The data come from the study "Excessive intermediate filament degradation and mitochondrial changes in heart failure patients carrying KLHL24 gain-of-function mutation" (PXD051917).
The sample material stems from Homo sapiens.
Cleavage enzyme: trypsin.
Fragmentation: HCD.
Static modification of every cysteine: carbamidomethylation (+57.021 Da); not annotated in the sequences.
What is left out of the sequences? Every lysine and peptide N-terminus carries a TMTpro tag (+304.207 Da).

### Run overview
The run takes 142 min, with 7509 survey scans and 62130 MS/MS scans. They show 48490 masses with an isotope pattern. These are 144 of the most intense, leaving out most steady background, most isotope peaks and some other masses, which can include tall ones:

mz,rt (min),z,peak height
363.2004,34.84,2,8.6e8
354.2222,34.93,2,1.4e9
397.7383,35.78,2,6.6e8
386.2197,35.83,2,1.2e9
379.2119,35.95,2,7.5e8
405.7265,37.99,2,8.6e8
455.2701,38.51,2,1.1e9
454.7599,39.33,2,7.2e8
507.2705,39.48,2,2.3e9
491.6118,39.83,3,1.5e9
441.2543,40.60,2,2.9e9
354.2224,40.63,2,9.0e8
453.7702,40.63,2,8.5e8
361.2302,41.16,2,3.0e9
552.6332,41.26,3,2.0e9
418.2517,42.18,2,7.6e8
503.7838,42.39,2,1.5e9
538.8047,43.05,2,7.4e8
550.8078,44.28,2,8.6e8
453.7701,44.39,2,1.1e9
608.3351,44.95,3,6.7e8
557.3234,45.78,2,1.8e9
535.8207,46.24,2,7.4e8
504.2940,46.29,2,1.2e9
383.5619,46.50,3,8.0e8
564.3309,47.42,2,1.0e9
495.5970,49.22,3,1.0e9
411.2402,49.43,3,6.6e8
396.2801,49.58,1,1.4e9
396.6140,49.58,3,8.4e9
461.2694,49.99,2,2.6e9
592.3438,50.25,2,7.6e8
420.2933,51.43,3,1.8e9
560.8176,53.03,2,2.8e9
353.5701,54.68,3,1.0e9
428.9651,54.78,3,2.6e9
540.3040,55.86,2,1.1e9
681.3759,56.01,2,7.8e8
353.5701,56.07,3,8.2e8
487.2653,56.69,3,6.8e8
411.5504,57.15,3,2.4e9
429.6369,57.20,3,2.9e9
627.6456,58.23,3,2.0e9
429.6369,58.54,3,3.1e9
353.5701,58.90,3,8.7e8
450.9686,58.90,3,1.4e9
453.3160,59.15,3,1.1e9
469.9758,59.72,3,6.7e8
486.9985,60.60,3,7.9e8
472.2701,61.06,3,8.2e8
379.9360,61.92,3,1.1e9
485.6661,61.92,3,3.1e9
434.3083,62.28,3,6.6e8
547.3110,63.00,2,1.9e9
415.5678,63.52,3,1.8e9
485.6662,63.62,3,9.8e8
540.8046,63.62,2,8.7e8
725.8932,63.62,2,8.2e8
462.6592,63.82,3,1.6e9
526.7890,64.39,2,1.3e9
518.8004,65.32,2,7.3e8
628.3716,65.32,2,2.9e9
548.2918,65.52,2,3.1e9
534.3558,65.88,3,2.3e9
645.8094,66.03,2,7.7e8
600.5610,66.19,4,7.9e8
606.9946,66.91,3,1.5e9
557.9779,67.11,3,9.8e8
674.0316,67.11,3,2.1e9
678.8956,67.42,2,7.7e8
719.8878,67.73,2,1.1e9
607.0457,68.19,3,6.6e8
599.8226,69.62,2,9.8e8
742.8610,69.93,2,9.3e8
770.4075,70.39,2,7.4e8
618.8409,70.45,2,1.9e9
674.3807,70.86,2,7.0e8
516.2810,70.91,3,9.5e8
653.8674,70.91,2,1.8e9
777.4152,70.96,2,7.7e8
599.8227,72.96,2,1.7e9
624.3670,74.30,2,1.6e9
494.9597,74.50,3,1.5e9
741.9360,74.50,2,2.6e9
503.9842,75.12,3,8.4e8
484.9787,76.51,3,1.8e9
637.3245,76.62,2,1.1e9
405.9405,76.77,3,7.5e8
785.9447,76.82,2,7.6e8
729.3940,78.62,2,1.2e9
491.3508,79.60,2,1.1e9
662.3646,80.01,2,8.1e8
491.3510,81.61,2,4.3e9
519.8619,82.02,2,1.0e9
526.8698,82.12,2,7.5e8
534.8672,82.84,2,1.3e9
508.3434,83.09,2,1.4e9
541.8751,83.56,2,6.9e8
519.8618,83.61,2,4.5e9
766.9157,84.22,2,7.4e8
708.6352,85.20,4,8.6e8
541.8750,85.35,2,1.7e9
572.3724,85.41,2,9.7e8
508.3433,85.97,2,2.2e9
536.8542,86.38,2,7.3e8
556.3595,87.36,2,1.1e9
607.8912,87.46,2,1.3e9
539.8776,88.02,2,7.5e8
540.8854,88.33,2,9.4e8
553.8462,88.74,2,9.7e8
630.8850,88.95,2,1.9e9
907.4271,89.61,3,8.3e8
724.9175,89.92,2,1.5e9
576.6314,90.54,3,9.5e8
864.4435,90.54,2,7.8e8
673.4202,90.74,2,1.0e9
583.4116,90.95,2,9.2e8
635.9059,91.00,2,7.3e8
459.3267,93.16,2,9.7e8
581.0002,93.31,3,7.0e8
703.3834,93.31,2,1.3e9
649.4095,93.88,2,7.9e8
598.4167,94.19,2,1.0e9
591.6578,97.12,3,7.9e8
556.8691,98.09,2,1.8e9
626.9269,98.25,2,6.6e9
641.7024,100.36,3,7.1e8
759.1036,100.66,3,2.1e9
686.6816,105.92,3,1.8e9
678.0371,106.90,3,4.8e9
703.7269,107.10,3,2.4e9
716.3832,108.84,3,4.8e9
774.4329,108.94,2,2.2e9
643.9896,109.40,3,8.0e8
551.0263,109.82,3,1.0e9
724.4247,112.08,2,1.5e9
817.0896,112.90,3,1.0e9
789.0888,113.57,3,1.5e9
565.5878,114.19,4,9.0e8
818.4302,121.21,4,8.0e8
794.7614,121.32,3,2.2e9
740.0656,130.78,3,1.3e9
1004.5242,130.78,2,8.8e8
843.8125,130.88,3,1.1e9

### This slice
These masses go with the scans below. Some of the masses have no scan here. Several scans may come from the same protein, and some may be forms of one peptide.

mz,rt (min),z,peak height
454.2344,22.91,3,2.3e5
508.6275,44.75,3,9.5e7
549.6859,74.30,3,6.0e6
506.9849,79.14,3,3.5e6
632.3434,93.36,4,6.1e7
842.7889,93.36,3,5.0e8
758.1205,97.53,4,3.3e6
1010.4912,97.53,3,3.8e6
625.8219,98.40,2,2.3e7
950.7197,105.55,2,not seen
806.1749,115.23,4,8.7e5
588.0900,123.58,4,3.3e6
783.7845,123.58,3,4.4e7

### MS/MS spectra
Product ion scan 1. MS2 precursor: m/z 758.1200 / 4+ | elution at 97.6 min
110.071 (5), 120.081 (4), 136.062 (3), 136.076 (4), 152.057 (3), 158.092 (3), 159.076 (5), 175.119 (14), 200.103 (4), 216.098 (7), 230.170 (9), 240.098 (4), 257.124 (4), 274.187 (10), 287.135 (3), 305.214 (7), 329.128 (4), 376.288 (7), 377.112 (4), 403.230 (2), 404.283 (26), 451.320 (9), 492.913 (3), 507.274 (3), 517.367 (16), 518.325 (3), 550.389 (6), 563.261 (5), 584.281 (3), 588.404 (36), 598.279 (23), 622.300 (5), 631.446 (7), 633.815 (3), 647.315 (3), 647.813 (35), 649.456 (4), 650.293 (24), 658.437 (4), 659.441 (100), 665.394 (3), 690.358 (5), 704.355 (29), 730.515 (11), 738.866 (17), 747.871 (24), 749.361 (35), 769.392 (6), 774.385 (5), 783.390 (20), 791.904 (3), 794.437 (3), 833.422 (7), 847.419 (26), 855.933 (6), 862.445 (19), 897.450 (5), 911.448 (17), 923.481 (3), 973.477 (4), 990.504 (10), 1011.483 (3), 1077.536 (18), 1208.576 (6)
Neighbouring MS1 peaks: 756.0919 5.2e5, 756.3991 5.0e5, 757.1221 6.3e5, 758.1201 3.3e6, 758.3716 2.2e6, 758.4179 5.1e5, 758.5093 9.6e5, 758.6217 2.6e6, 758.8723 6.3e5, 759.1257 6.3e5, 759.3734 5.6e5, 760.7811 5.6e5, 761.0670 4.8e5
Peptide call: SDDSSRNEVISAQQMSQIVSCEVR - 0.99
From: Cysteine-rich secretory protein LCCL domain-containing 1 (CRISPLD1, Q9H336)
Fragment assignments: 158.092: y1-17 | 159.076: int SA | 175.119: y1 | 200.103: int AQ | 216.098: int SQ | 257.124: int QQ | 274.187: y2 | 287.135: int SAQ | 305.214: whole tag | 377.112: int SCE | 403.230: y3 | 507.274: b2 | 563.261: y4 | 598.279: b8(2+) | 622.300: b3 | 647.813: b9(2+) | 650.293: y5 | 704.355: b10(2+) | 738.866: b11-18(2+) | 747.871: b11(2+) | 749.361: y6 | 774.385: y20(3+) | 783.390: b12(2+) | 847.419: b13(2+) | 862.445: y7 | 911.448: b14(2+) | 973.477: y8-17 | 990.504: y8 | 1011.483: b16-18(2+) | 1077.536: y9 | 1208.576: y10

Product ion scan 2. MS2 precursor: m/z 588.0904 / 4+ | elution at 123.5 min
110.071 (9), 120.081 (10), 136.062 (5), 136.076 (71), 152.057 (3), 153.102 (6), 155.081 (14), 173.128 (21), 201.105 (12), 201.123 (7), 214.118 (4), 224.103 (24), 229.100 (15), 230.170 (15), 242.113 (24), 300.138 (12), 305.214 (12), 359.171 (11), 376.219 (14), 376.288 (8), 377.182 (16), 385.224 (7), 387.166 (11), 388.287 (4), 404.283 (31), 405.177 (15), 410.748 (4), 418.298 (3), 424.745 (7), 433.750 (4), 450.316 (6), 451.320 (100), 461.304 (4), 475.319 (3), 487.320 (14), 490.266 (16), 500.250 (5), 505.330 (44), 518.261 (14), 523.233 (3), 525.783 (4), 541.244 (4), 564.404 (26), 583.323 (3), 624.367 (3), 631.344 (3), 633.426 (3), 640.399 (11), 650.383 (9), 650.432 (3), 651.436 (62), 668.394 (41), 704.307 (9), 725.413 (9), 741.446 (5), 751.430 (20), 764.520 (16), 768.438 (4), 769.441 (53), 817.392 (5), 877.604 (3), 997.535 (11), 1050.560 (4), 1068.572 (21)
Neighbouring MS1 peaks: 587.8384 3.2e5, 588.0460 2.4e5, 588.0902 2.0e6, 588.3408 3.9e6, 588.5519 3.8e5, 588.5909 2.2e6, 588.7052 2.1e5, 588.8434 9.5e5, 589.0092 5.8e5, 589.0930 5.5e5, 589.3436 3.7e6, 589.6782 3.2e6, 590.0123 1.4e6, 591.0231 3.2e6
Peptide call: VTYTPMAPGSYLISIK - 0.99
From: Filamin-A (FLNA, P21333)
Fragment assignments: 136.076: immonium Y | 155.081: int PG | 173.128: int IS-28 | 201.105: int PM-28 | 201.123: int IS | 224.103: int PGS-18 | 229.100: int PM | 242.113: int PGS | 300.138: int PMA | 305.214: whole tag | 376.288: a1 | 404.283: b1 | 405.177: int PGSY | 451.320: y1 | 487.320: b2-18 | 505.330: b2 | 518.261: int PGSYL | 541.244: int PMAPGS | 564.404: y2 | 631.344: int PGSYLI | 633.426: y3-18 | 640.399: a3 | 650.383: b3-18 | 651.436: y3 | 668.394: b3 | 741.446: a4 | 751.430: b4-18 | 764.520: y4 | 769.441: b4 | 877.604: y5 | 997.535: b6 | 1050.560: b7-18 | 1068.572: b7

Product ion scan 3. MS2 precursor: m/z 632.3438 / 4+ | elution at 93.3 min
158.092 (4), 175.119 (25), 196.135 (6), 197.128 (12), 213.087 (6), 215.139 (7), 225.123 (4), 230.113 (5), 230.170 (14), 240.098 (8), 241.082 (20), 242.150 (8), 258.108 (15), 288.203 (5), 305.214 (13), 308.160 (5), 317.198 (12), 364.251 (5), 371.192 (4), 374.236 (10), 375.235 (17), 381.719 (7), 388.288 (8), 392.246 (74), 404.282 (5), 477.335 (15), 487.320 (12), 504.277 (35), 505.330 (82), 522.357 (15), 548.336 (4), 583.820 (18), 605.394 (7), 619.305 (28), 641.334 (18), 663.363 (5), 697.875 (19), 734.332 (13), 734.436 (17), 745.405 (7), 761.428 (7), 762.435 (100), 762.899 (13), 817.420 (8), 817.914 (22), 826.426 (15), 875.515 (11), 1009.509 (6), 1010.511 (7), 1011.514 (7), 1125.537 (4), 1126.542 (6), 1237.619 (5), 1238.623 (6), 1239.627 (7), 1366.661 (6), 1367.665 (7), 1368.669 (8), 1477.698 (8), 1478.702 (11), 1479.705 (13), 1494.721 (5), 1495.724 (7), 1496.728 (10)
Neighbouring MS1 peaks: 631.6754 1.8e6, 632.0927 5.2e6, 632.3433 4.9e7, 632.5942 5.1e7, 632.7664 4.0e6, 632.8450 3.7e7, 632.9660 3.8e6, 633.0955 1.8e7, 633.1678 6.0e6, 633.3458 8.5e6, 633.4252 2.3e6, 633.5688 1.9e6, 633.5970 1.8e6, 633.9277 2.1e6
Peptide call: SIQEIQELDKDDESLR - 0.99
From: Rho GDP-dissociation inhibitor 1 (ARHGDIA, P52565)
Fragment assignments: 158.092: y1-17 | 175.119: y1 | 230.113: int QE-28 | 240.098: int QE-18 | 242.150: int IQ | 258.108: int QE | 288.203: y2 | 305.214: whole tag | 364.251: a1 | 371.192: int IQE | 375.235: y3 | 392.246: b1 | 477.335: a2 | 487.320: b2-18 | 504.277: y4 | 505.330: b2 | 548.336: int DK | 583.820: y7(2+) | 605.394: a3 | 619.305: y5 | 641.334: y8(2+) | 663.363: int DKD | 697.875: y9(2+) | 734.332: y6 | 734.436: a4 | 745.405: b4-17 | 762.435: b4 | 817.420: y11-18(2+) | 817.914: y11-17(2+) | 826.426: y11(2+) | 875.515: b5 | 1011.514: y14(2+)

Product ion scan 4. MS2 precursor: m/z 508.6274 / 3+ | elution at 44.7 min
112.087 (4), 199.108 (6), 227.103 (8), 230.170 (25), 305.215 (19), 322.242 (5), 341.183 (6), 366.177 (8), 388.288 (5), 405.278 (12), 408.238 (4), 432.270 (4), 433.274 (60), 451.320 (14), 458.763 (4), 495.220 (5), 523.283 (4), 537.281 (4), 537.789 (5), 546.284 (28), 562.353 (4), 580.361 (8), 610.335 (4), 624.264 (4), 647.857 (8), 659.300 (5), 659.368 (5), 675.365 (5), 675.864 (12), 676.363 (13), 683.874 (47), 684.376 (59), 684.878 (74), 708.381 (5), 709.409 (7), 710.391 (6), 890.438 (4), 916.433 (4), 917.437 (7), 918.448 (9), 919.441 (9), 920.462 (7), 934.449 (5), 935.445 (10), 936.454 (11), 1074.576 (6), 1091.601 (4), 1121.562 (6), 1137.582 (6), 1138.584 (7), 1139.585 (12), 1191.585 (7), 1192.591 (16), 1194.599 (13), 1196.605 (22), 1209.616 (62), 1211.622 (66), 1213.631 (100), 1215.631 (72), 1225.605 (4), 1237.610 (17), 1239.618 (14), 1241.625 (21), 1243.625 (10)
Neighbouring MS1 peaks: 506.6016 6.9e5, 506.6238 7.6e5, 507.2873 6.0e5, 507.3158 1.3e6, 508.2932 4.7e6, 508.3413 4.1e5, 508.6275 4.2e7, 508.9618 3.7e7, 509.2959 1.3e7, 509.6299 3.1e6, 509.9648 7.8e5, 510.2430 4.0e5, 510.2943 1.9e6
Peptide call: QPEREEK - 0.90
From: Structure-specific endonuclease subunit EME1 (EME1, Q96AY2) (or a close relative)
Fragment assignments: 112.087: immonium R-17 | 305.215: whole tag | 405.278: a1 | 408.238: b4(2+) | 433.274: b1 | 451.320: y1 | 537.281: b6(2+) | 537.789: y6-17(2+) | 562.353: y2-18 | 580.361: y2 | 659.368: b3 | 709.409: y3 | 1074.576: y6-17 | 1091.601: y6

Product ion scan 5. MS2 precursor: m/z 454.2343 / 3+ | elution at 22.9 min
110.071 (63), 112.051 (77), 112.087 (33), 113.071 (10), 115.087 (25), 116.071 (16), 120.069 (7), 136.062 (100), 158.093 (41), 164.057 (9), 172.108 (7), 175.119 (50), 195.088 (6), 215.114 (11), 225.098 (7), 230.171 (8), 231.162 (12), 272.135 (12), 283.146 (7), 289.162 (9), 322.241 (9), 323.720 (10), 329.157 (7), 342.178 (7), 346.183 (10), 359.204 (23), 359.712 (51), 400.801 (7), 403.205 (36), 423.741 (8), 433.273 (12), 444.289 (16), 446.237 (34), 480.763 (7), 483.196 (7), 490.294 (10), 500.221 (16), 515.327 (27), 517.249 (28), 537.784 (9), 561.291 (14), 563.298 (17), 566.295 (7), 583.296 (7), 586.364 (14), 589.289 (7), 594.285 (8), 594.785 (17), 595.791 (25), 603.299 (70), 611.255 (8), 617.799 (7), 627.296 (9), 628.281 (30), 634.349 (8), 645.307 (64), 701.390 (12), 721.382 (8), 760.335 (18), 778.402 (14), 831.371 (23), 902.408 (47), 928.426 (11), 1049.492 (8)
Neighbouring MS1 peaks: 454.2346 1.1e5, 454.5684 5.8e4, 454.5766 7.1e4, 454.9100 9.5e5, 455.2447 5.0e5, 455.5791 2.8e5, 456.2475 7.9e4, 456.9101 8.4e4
Peptide call: QGSGSGHSPSR - 0.99
From: Hornerin (HRNR, Q86YZ3)
Fragment assignments: 110.071: immonium H | 112.087: immonium R-17 | 158.093: y1-17 | 175.119: y1 | 283.146: y5-18(2+) | 342.178: y3-17 | 359.204: y3 | 433.273: b1 | 446.237: y4 | 490.294: b2 | 583.296: y5 | 634.349: b4 | 721.382: b5 | 778.402: b6 | 928.426: y10
Probably co-isolated: RAADQNGGGGR (3+, m/z 454.91): 289.162: y3 | 346.183: y4 | 403.205: y5 | 517.249: y6 | 645.307: y7 | 760.335: y8 | 831.371: y9 | 902.408: y10

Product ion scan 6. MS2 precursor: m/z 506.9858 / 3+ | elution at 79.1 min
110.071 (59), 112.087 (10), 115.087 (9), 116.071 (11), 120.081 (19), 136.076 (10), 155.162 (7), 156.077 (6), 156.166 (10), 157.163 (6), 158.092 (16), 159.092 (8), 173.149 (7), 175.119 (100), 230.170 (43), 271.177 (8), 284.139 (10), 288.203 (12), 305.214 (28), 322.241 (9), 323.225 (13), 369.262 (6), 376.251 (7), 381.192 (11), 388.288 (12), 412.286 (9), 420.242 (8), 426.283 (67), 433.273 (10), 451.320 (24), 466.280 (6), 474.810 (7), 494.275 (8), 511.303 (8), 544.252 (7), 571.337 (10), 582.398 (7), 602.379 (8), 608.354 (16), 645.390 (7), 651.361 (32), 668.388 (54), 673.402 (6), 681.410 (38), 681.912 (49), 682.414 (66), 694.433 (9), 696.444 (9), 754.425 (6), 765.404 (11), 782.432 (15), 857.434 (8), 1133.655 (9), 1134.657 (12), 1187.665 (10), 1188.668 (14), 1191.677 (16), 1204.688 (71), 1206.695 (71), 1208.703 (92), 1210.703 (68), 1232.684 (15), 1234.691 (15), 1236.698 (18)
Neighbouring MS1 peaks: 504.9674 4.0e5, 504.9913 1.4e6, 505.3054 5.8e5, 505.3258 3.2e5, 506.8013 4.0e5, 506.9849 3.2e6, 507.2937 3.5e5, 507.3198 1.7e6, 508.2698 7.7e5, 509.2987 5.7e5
Peptide call: KNPPWIR - 0.99
From: Large ribosomal subunit protein uL24m (MRPL24, Q96A35)
Fragment assignments: 112.087: immonium R-17 | 158.092: y1-17 | 159.092: immonium W | 175.119: y1 | 271.177: y2-17 | 288.203: y2 | 305.214: whole tag | 369.262: b1(2+) | 381.192: int PPW | 426.283: b2(2+) | 474.810: b3(2+) | 494.275: int PPWI | 571.337: y4 | 651.361: y5-17 | 668.388: y5 | 765.404: y6-17 | 782.432: y6

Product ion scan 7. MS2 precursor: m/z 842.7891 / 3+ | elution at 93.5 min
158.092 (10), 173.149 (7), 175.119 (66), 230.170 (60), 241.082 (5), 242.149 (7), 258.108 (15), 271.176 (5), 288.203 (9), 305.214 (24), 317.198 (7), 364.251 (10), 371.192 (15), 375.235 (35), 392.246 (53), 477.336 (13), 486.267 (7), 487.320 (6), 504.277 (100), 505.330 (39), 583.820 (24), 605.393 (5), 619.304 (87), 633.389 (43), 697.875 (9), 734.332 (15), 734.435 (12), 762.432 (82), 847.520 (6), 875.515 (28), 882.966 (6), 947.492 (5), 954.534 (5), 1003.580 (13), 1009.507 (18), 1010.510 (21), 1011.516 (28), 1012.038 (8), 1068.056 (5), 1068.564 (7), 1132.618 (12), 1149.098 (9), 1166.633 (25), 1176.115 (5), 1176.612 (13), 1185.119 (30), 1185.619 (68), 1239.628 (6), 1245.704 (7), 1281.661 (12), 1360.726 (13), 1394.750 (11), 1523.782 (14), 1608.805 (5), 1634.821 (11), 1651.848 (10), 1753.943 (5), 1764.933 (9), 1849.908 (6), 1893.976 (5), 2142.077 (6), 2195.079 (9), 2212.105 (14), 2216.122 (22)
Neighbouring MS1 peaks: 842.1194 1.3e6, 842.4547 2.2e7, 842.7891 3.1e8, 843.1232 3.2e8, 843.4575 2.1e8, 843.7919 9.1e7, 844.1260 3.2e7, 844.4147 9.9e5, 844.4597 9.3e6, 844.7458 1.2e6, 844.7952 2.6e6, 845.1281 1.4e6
The same neutral mass as scan 3, at another charge and at about the same time. Recurring here: scan 3's y2, y3, y4, y5, y6, y7(2+), y9(2+) and y14(2+).
Peptide call: SIQEIQELDKDDESLR - 0.99
From: Rho GDP-dissociation inhibitor 1 (ARHGDIA, P52565)
Fragment assignments: 158.092: y1-17 | 175.119: y1 | 242.149: int IQ | 258.108: int QE | 271.176: y2-17 | 288.203: y2 | 305.214: whole tag | 364.251: a1 | 371.192: int IQE | 375.235: y3 | 392.246: b1 | 477.336: a2 | 486.267: y4-18 | 487.320: b2-18 | 504.277: y4 | 505.330: b2 | 583.820: y7(2+) | 605.393: a3 | 619.304: y5 | 633.389: b3 | 697.875: y9(2+) | 734.332: y6 | 734.435: a4 | 762.432: b4 | 847.520: a5 | 875.515: b5 | 882.966: y12(2+) | 947.492: y13(2+) | 954.534: b11(2+) | 1003.580: b6 | 1011.516: y14(2+) | 1012.038: b12(2+) | 1068.056: y15(2+) | 1068.564: y15(2+) isotope | 1132.618: b7 | 1166.633: y7 | 1245.704: b8 | 1281.661: y8 | 1360.726: b9 | 1394.750: y9 | 1523.782: y10 | 1634.821: y11-17 | 1651.848: y11 | 1764.933: y12 | 1893.976: y13

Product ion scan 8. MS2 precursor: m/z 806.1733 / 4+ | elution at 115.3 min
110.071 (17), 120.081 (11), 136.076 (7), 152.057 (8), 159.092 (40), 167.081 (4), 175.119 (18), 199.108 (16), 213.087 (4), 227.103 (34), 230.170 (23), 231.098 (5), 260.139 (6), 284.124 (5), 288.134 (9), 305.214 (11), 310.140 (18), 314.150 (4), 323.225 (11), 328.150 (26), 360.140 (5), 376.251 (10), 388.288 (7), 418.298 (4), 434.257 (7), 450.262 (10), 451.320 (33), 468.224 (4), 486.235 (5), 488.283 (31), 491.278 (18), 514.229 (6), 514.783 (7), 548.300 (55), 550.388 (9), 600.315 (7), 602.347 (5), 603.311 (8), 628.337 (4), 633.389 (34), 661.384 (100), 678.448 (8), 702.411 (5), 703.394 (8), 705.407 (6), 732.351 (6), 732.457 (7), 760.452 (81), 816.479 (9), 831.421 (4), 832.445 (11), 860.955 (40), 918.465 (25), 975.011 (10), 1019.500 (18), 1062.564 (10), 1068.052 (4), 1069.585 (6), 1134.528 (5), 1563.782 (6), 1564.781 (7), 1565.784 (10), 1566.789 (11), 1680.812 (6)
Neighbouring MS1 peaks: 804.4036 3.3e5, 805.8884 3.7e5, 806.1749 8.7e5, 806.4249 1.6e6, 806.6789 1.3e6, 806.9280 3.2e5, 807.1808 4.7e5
Peptide call: ADGIVPETWIDGPKDTSVEDALER - 0.99
From: Large ribosomal subunit protein uL24m (MRPL24, Q96A35)
Fragment assignments: 159.092: immonium W | 175.119: y1 | 199.108: int PE-28 | 213.087: int ET-18 | 227.103: int PE | 231.098: int ET | 260.139: int TW-28 | 288.134: int TW | 305.214: whole tag | 310.140: int PET-18 | 328.150: int PET | 376.251: b1 | 488.283: y4 | 491.278: b2 | 514.229: int PETW | 548.300: b3 | 603.311: y5 | 633.389: a4 | 661.384: b4 | 702.411: int DGPK | 732.351: y6 | 732.457: a5 | 760.452: b5 | 831.421: y7 | 832.445: y12(2+) | 860.955: y13(2+) | 975.011: y15(2+) | 1019.500: y9 | 1068.052: y16(2+) | 1069.585: b8-18 | 1134.528: y10
Probably co-isolated: EPATITEEAVSIDVTQGDPATLQVK (4+, m/z 805.94): 451.320: y1 | 550.388: y2 | 602.347: b3 | 678.448: y3 | 703.394: b4 | 816.479: b5

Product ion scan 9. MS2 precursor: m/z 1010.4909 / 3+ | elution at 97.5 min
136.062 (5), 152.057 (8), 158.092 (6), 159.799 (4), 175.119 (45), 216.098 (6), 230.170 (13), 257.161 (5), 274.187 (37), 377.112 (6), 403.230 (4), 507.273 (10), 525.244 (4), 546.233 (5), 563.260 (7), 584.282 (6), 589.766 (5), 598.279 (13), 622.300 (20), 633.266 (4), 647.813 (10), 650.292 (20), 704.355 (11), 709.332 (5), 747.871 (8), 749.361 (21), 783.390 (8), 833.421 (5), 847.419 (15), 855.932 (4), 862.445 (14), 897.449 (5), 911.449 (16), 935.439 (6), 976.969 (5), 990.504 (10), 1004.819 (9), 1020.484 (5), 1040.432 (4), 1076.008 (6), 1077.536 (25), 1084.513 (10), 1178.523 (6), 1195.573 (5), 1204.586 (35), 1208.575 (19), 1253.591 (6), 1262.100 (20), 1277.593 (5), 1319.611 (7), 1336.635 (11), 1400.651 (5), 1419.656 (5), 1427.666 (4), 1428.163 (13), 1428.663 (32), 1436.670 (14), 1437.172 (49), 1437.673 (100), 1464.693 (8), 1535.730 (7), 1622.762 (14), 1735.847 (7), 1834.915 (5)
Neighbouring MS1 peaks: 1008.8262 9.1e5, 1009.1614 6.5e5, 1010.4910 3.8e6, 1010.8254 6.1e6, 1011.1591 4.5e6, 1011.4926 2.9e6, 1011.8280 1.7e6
The same neutral mass as scan 1, at another charge and at about the same time. Recurring here: that scan's y3, y4, y5, y6, y7, y8, y9 and y10.
Peptide call: SDDSSRNEVISAQQMSQIVSCEVR - 0.99
From: Cysteine-rich secretory protein LCCL domain-containing 1 (CRISPLD1, Q9H336)
Fragment assignments: 158.092: y1-17 | 175.119: y1 | 216.098: int SQ | 257.161: y2-17 | 274.187: y2 | 377.112: int SCE | 403.230: y3 | 507.273: b2 | 525.244: b7-17(2+) | 546.233: y4-17 | 563.260: y4 | 589.766: b8-17(2+) | 598.279: b8(2+) | 622.300: b3 | 633.266: y5-17 | 647.813: b9(2+) | 650.292: y5 | 704.355: b10(2+) | 709.332: b4 | 747.871: b11(2+) | 749.361: y6 | 783.390: b12(2+) | 847.419: b13(2+) | 862.445: y7 | 911.449: b14(2+) | 935.439: b6-17 | 976.969: b15(2+) | 990.504: y8 | 1004.819: precursor-17(3+) | 1020.484: b16(2+) | 1076.008: b17-17(2+) | 1077.536: y9 | 1084.513: b17(2+) | 1178.523: b8-17 | 1204.586: y21(2+) | 1208.575: y10 | 1253.591: y22-17(2+) | 1262.100: y22(2+) | 1277.593: b9-17 | 1319.611: y23(2+) | 1336.635: y11 | 1419.656: b23-17(2+) | 1464.693: y12 | 1535.730: y13 | 1622.762: y14 | 1735.847: y15 | 1834.915: y16

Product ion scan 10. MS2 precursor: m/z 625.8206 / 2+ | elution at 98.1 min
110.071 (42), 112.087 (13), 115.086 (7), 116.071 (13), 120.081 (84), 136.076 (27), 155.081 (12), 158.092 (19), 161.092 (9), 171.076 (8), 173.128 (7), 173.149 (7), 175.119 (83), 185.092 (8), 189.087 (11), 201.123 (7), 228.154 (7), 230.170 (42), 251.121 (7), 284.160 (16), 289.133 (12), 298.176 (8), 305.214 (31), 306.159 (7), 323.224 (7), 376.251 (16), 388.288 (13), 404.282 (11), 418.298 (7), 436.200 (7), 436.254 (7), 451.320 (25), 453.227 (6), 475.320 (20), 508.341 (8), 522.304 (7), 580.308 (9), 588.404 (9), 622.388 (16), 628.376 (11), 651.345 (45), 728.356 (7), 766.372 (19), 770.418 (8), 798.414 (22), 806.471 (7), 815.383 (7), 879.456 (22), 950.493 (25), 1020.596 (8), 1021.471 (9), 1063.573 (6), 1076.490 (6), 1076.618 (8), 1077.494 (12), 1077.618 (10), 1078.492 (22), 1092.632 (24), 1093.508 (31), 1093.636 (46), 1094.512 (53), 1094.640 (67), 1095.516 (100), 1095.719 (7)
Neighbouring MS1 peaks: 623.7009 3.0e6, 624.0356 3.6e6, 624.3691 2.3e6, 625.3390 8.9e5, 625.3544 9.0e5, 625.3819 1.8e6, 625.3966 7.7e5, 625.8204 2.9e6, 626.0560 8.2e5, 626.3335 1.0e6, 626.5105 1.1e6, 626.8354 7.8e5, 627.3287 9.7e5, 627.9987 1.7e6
Peptide call: MSGAFFMR - 0.99
From: Dihydroxyacetone phosphate acyltransferase (GNPAT, O15228)
Fragment assignments: 112.087: immonium R-17 | 120.081: immonium F | 158.092: y1-17 | 175.119: y1 | 289.133: y2-17 | 305.214: whole tag | 306.159: y2 | 436.200: y3-17 | 436.254: b1 | 453.227: y3 | 580.308: b3 | 651.345: b4 | 728.356: y6 | 770.418: a5 | 798.414: b5 | 815.383: y7

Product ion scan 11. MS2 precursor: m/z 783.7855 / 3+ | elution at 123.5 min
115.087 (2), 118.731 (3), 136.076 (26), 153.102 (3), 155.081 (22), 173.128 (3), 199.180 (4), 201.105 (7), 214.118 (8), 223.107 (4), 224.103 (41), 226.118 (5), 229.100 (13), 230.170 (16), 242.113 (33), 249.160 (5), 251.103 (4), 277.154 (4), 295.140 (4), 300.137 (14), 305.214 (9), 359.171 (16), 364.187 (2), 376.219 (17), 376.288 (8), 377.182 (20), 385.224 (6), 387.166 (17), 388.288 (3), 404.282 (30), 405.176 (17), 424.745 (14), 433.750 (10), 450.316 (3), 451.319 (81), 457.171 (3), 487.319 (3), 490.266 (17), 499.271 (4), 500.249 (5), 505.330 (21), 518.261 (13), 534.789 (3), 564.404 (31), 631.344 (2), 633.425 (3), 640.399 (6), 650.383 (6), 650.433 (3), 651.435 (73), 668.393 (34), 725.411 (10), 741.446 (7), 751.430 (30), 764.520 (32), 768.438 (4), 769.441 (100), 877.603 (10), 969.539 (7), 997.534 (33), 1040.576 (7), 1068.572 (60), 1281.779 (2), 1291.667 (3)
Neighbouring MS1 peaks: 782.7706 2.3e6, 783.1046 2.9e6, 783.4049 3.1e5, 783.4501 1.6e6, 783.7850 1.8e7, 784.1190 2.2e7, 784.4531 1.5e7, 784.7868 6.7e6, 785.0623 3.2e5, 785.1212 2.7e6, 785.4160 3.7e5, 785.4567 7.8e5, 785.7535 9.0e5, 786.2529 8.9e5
The same neutral mass as scan 2, in a different charge state and at about the same time. Recurring here: scan 2's b4, b6, b7, y1, y2, y3, y4 and y5.
Peptide call: VTYTPMAPGSYLISIK - 0.99
From: Filamin-A (FLNA, P21333)
Fragment assignments: 136.076: immonium Y | 155.081: int PG | 201.105: int PM-28 | 223.107: int SY-28 | 224.103: int PGS-18 | 226.118: int APG | 229.100: int PM | 242.113: int PGS | 249.160: int YL-28 | 251.103: int SY | 277.154: int YL | 300.137: int PMA | 305.214: whole tag | 364.187: int SYL | 376.288: a1 | 404.282: b1 | 405.176: int PGSY | 451.319: y1 | 487.319: b2-18 | 505.330: b2 | 518.261: int PGSYL | 564.404: y2 | 631.344: int PGSYLI | 633.425: y3-18 | 640.399: a3 | 650.383: b3-18 | 651.435: y3 | 668.393: b3 | 741.446: a4 | 751.430: b4-18 | 764.520: y4 | 769.441: b4 | 877.603: y5 | 969.539: a6 | 997.534: b6 | 1040.576: a7 | 1068.572: b7 | 1281.779: y9 | 1291.667: b10-18

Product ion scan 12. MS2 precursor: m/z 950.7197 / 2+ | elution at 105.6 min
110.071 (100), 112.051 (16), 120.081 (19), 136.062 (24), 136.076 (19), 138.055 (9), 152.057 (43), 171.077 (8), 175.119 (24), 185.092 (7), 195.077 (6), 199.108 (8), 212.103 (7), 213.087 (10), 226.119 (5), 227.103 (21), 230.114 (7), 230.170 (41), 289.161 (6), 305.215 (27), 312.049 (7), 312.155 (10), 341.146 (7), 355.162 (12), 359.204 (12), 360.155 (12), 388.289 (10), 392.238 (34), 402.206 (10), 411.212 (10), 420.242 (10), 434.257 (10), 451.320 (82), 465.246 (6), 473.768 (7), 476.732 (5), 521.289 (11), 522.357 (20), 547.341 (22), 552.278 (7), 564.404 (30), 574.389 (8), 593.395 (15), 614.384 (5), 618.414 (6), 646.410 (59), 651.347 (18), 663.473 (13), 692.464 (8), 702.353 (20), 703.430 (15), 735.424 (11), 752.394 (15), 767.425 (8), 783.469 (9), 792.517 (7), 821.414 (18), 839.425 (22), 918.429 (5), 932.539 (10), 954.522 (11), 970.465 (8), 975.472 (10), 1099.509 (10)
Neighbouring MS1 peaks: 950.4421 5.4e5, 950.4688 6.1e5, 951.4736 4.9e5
Peptide call: unidentified

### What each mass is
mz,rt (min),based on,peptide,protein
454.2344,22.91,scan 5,QGSGSGHSPSR,HRNR
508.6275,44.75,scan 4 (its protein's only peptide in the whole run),QPEREEK,EME1 (or a close relative) (rests on one peptide)
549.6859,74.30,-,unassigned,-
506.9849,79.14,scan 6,KNPPWIR,MRPL24
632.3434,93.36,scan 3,SIQEIQELDKDDESLR,ARHGDIA
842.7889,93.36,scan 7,SIQEIQELDKDDESLR,ARHGDIA
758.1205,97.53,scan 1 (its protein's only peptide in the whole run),SDDSSRNEVISAQQMSQIVSCEVR,CRISPLD1 (rests on one peptide)
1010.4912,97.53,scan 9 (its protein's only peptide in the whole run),SDDSSRNEVISAQQMSQIVSCEVR,CRISPLD1 (rests on one peptide)
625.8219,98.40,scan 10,MSGAFFMR,GNPAT
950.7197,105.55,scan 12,unassigned,-
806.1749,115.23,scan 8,ADGIVPETWIDGPKDTSVEDALER,MRPL24
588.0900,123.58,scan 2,VTYTPMAPGSYLISIK,FLNA
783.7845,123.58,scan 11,VTYTPMAPGSYLISIK,FLNA

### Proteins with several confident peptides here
- Scans 6 and 8: 2 peptides of Large ribosomal subunit protein uL24m (MRPL24, Q96A35). These scans cover residues 34-40 and 162-185 of its 216 residues.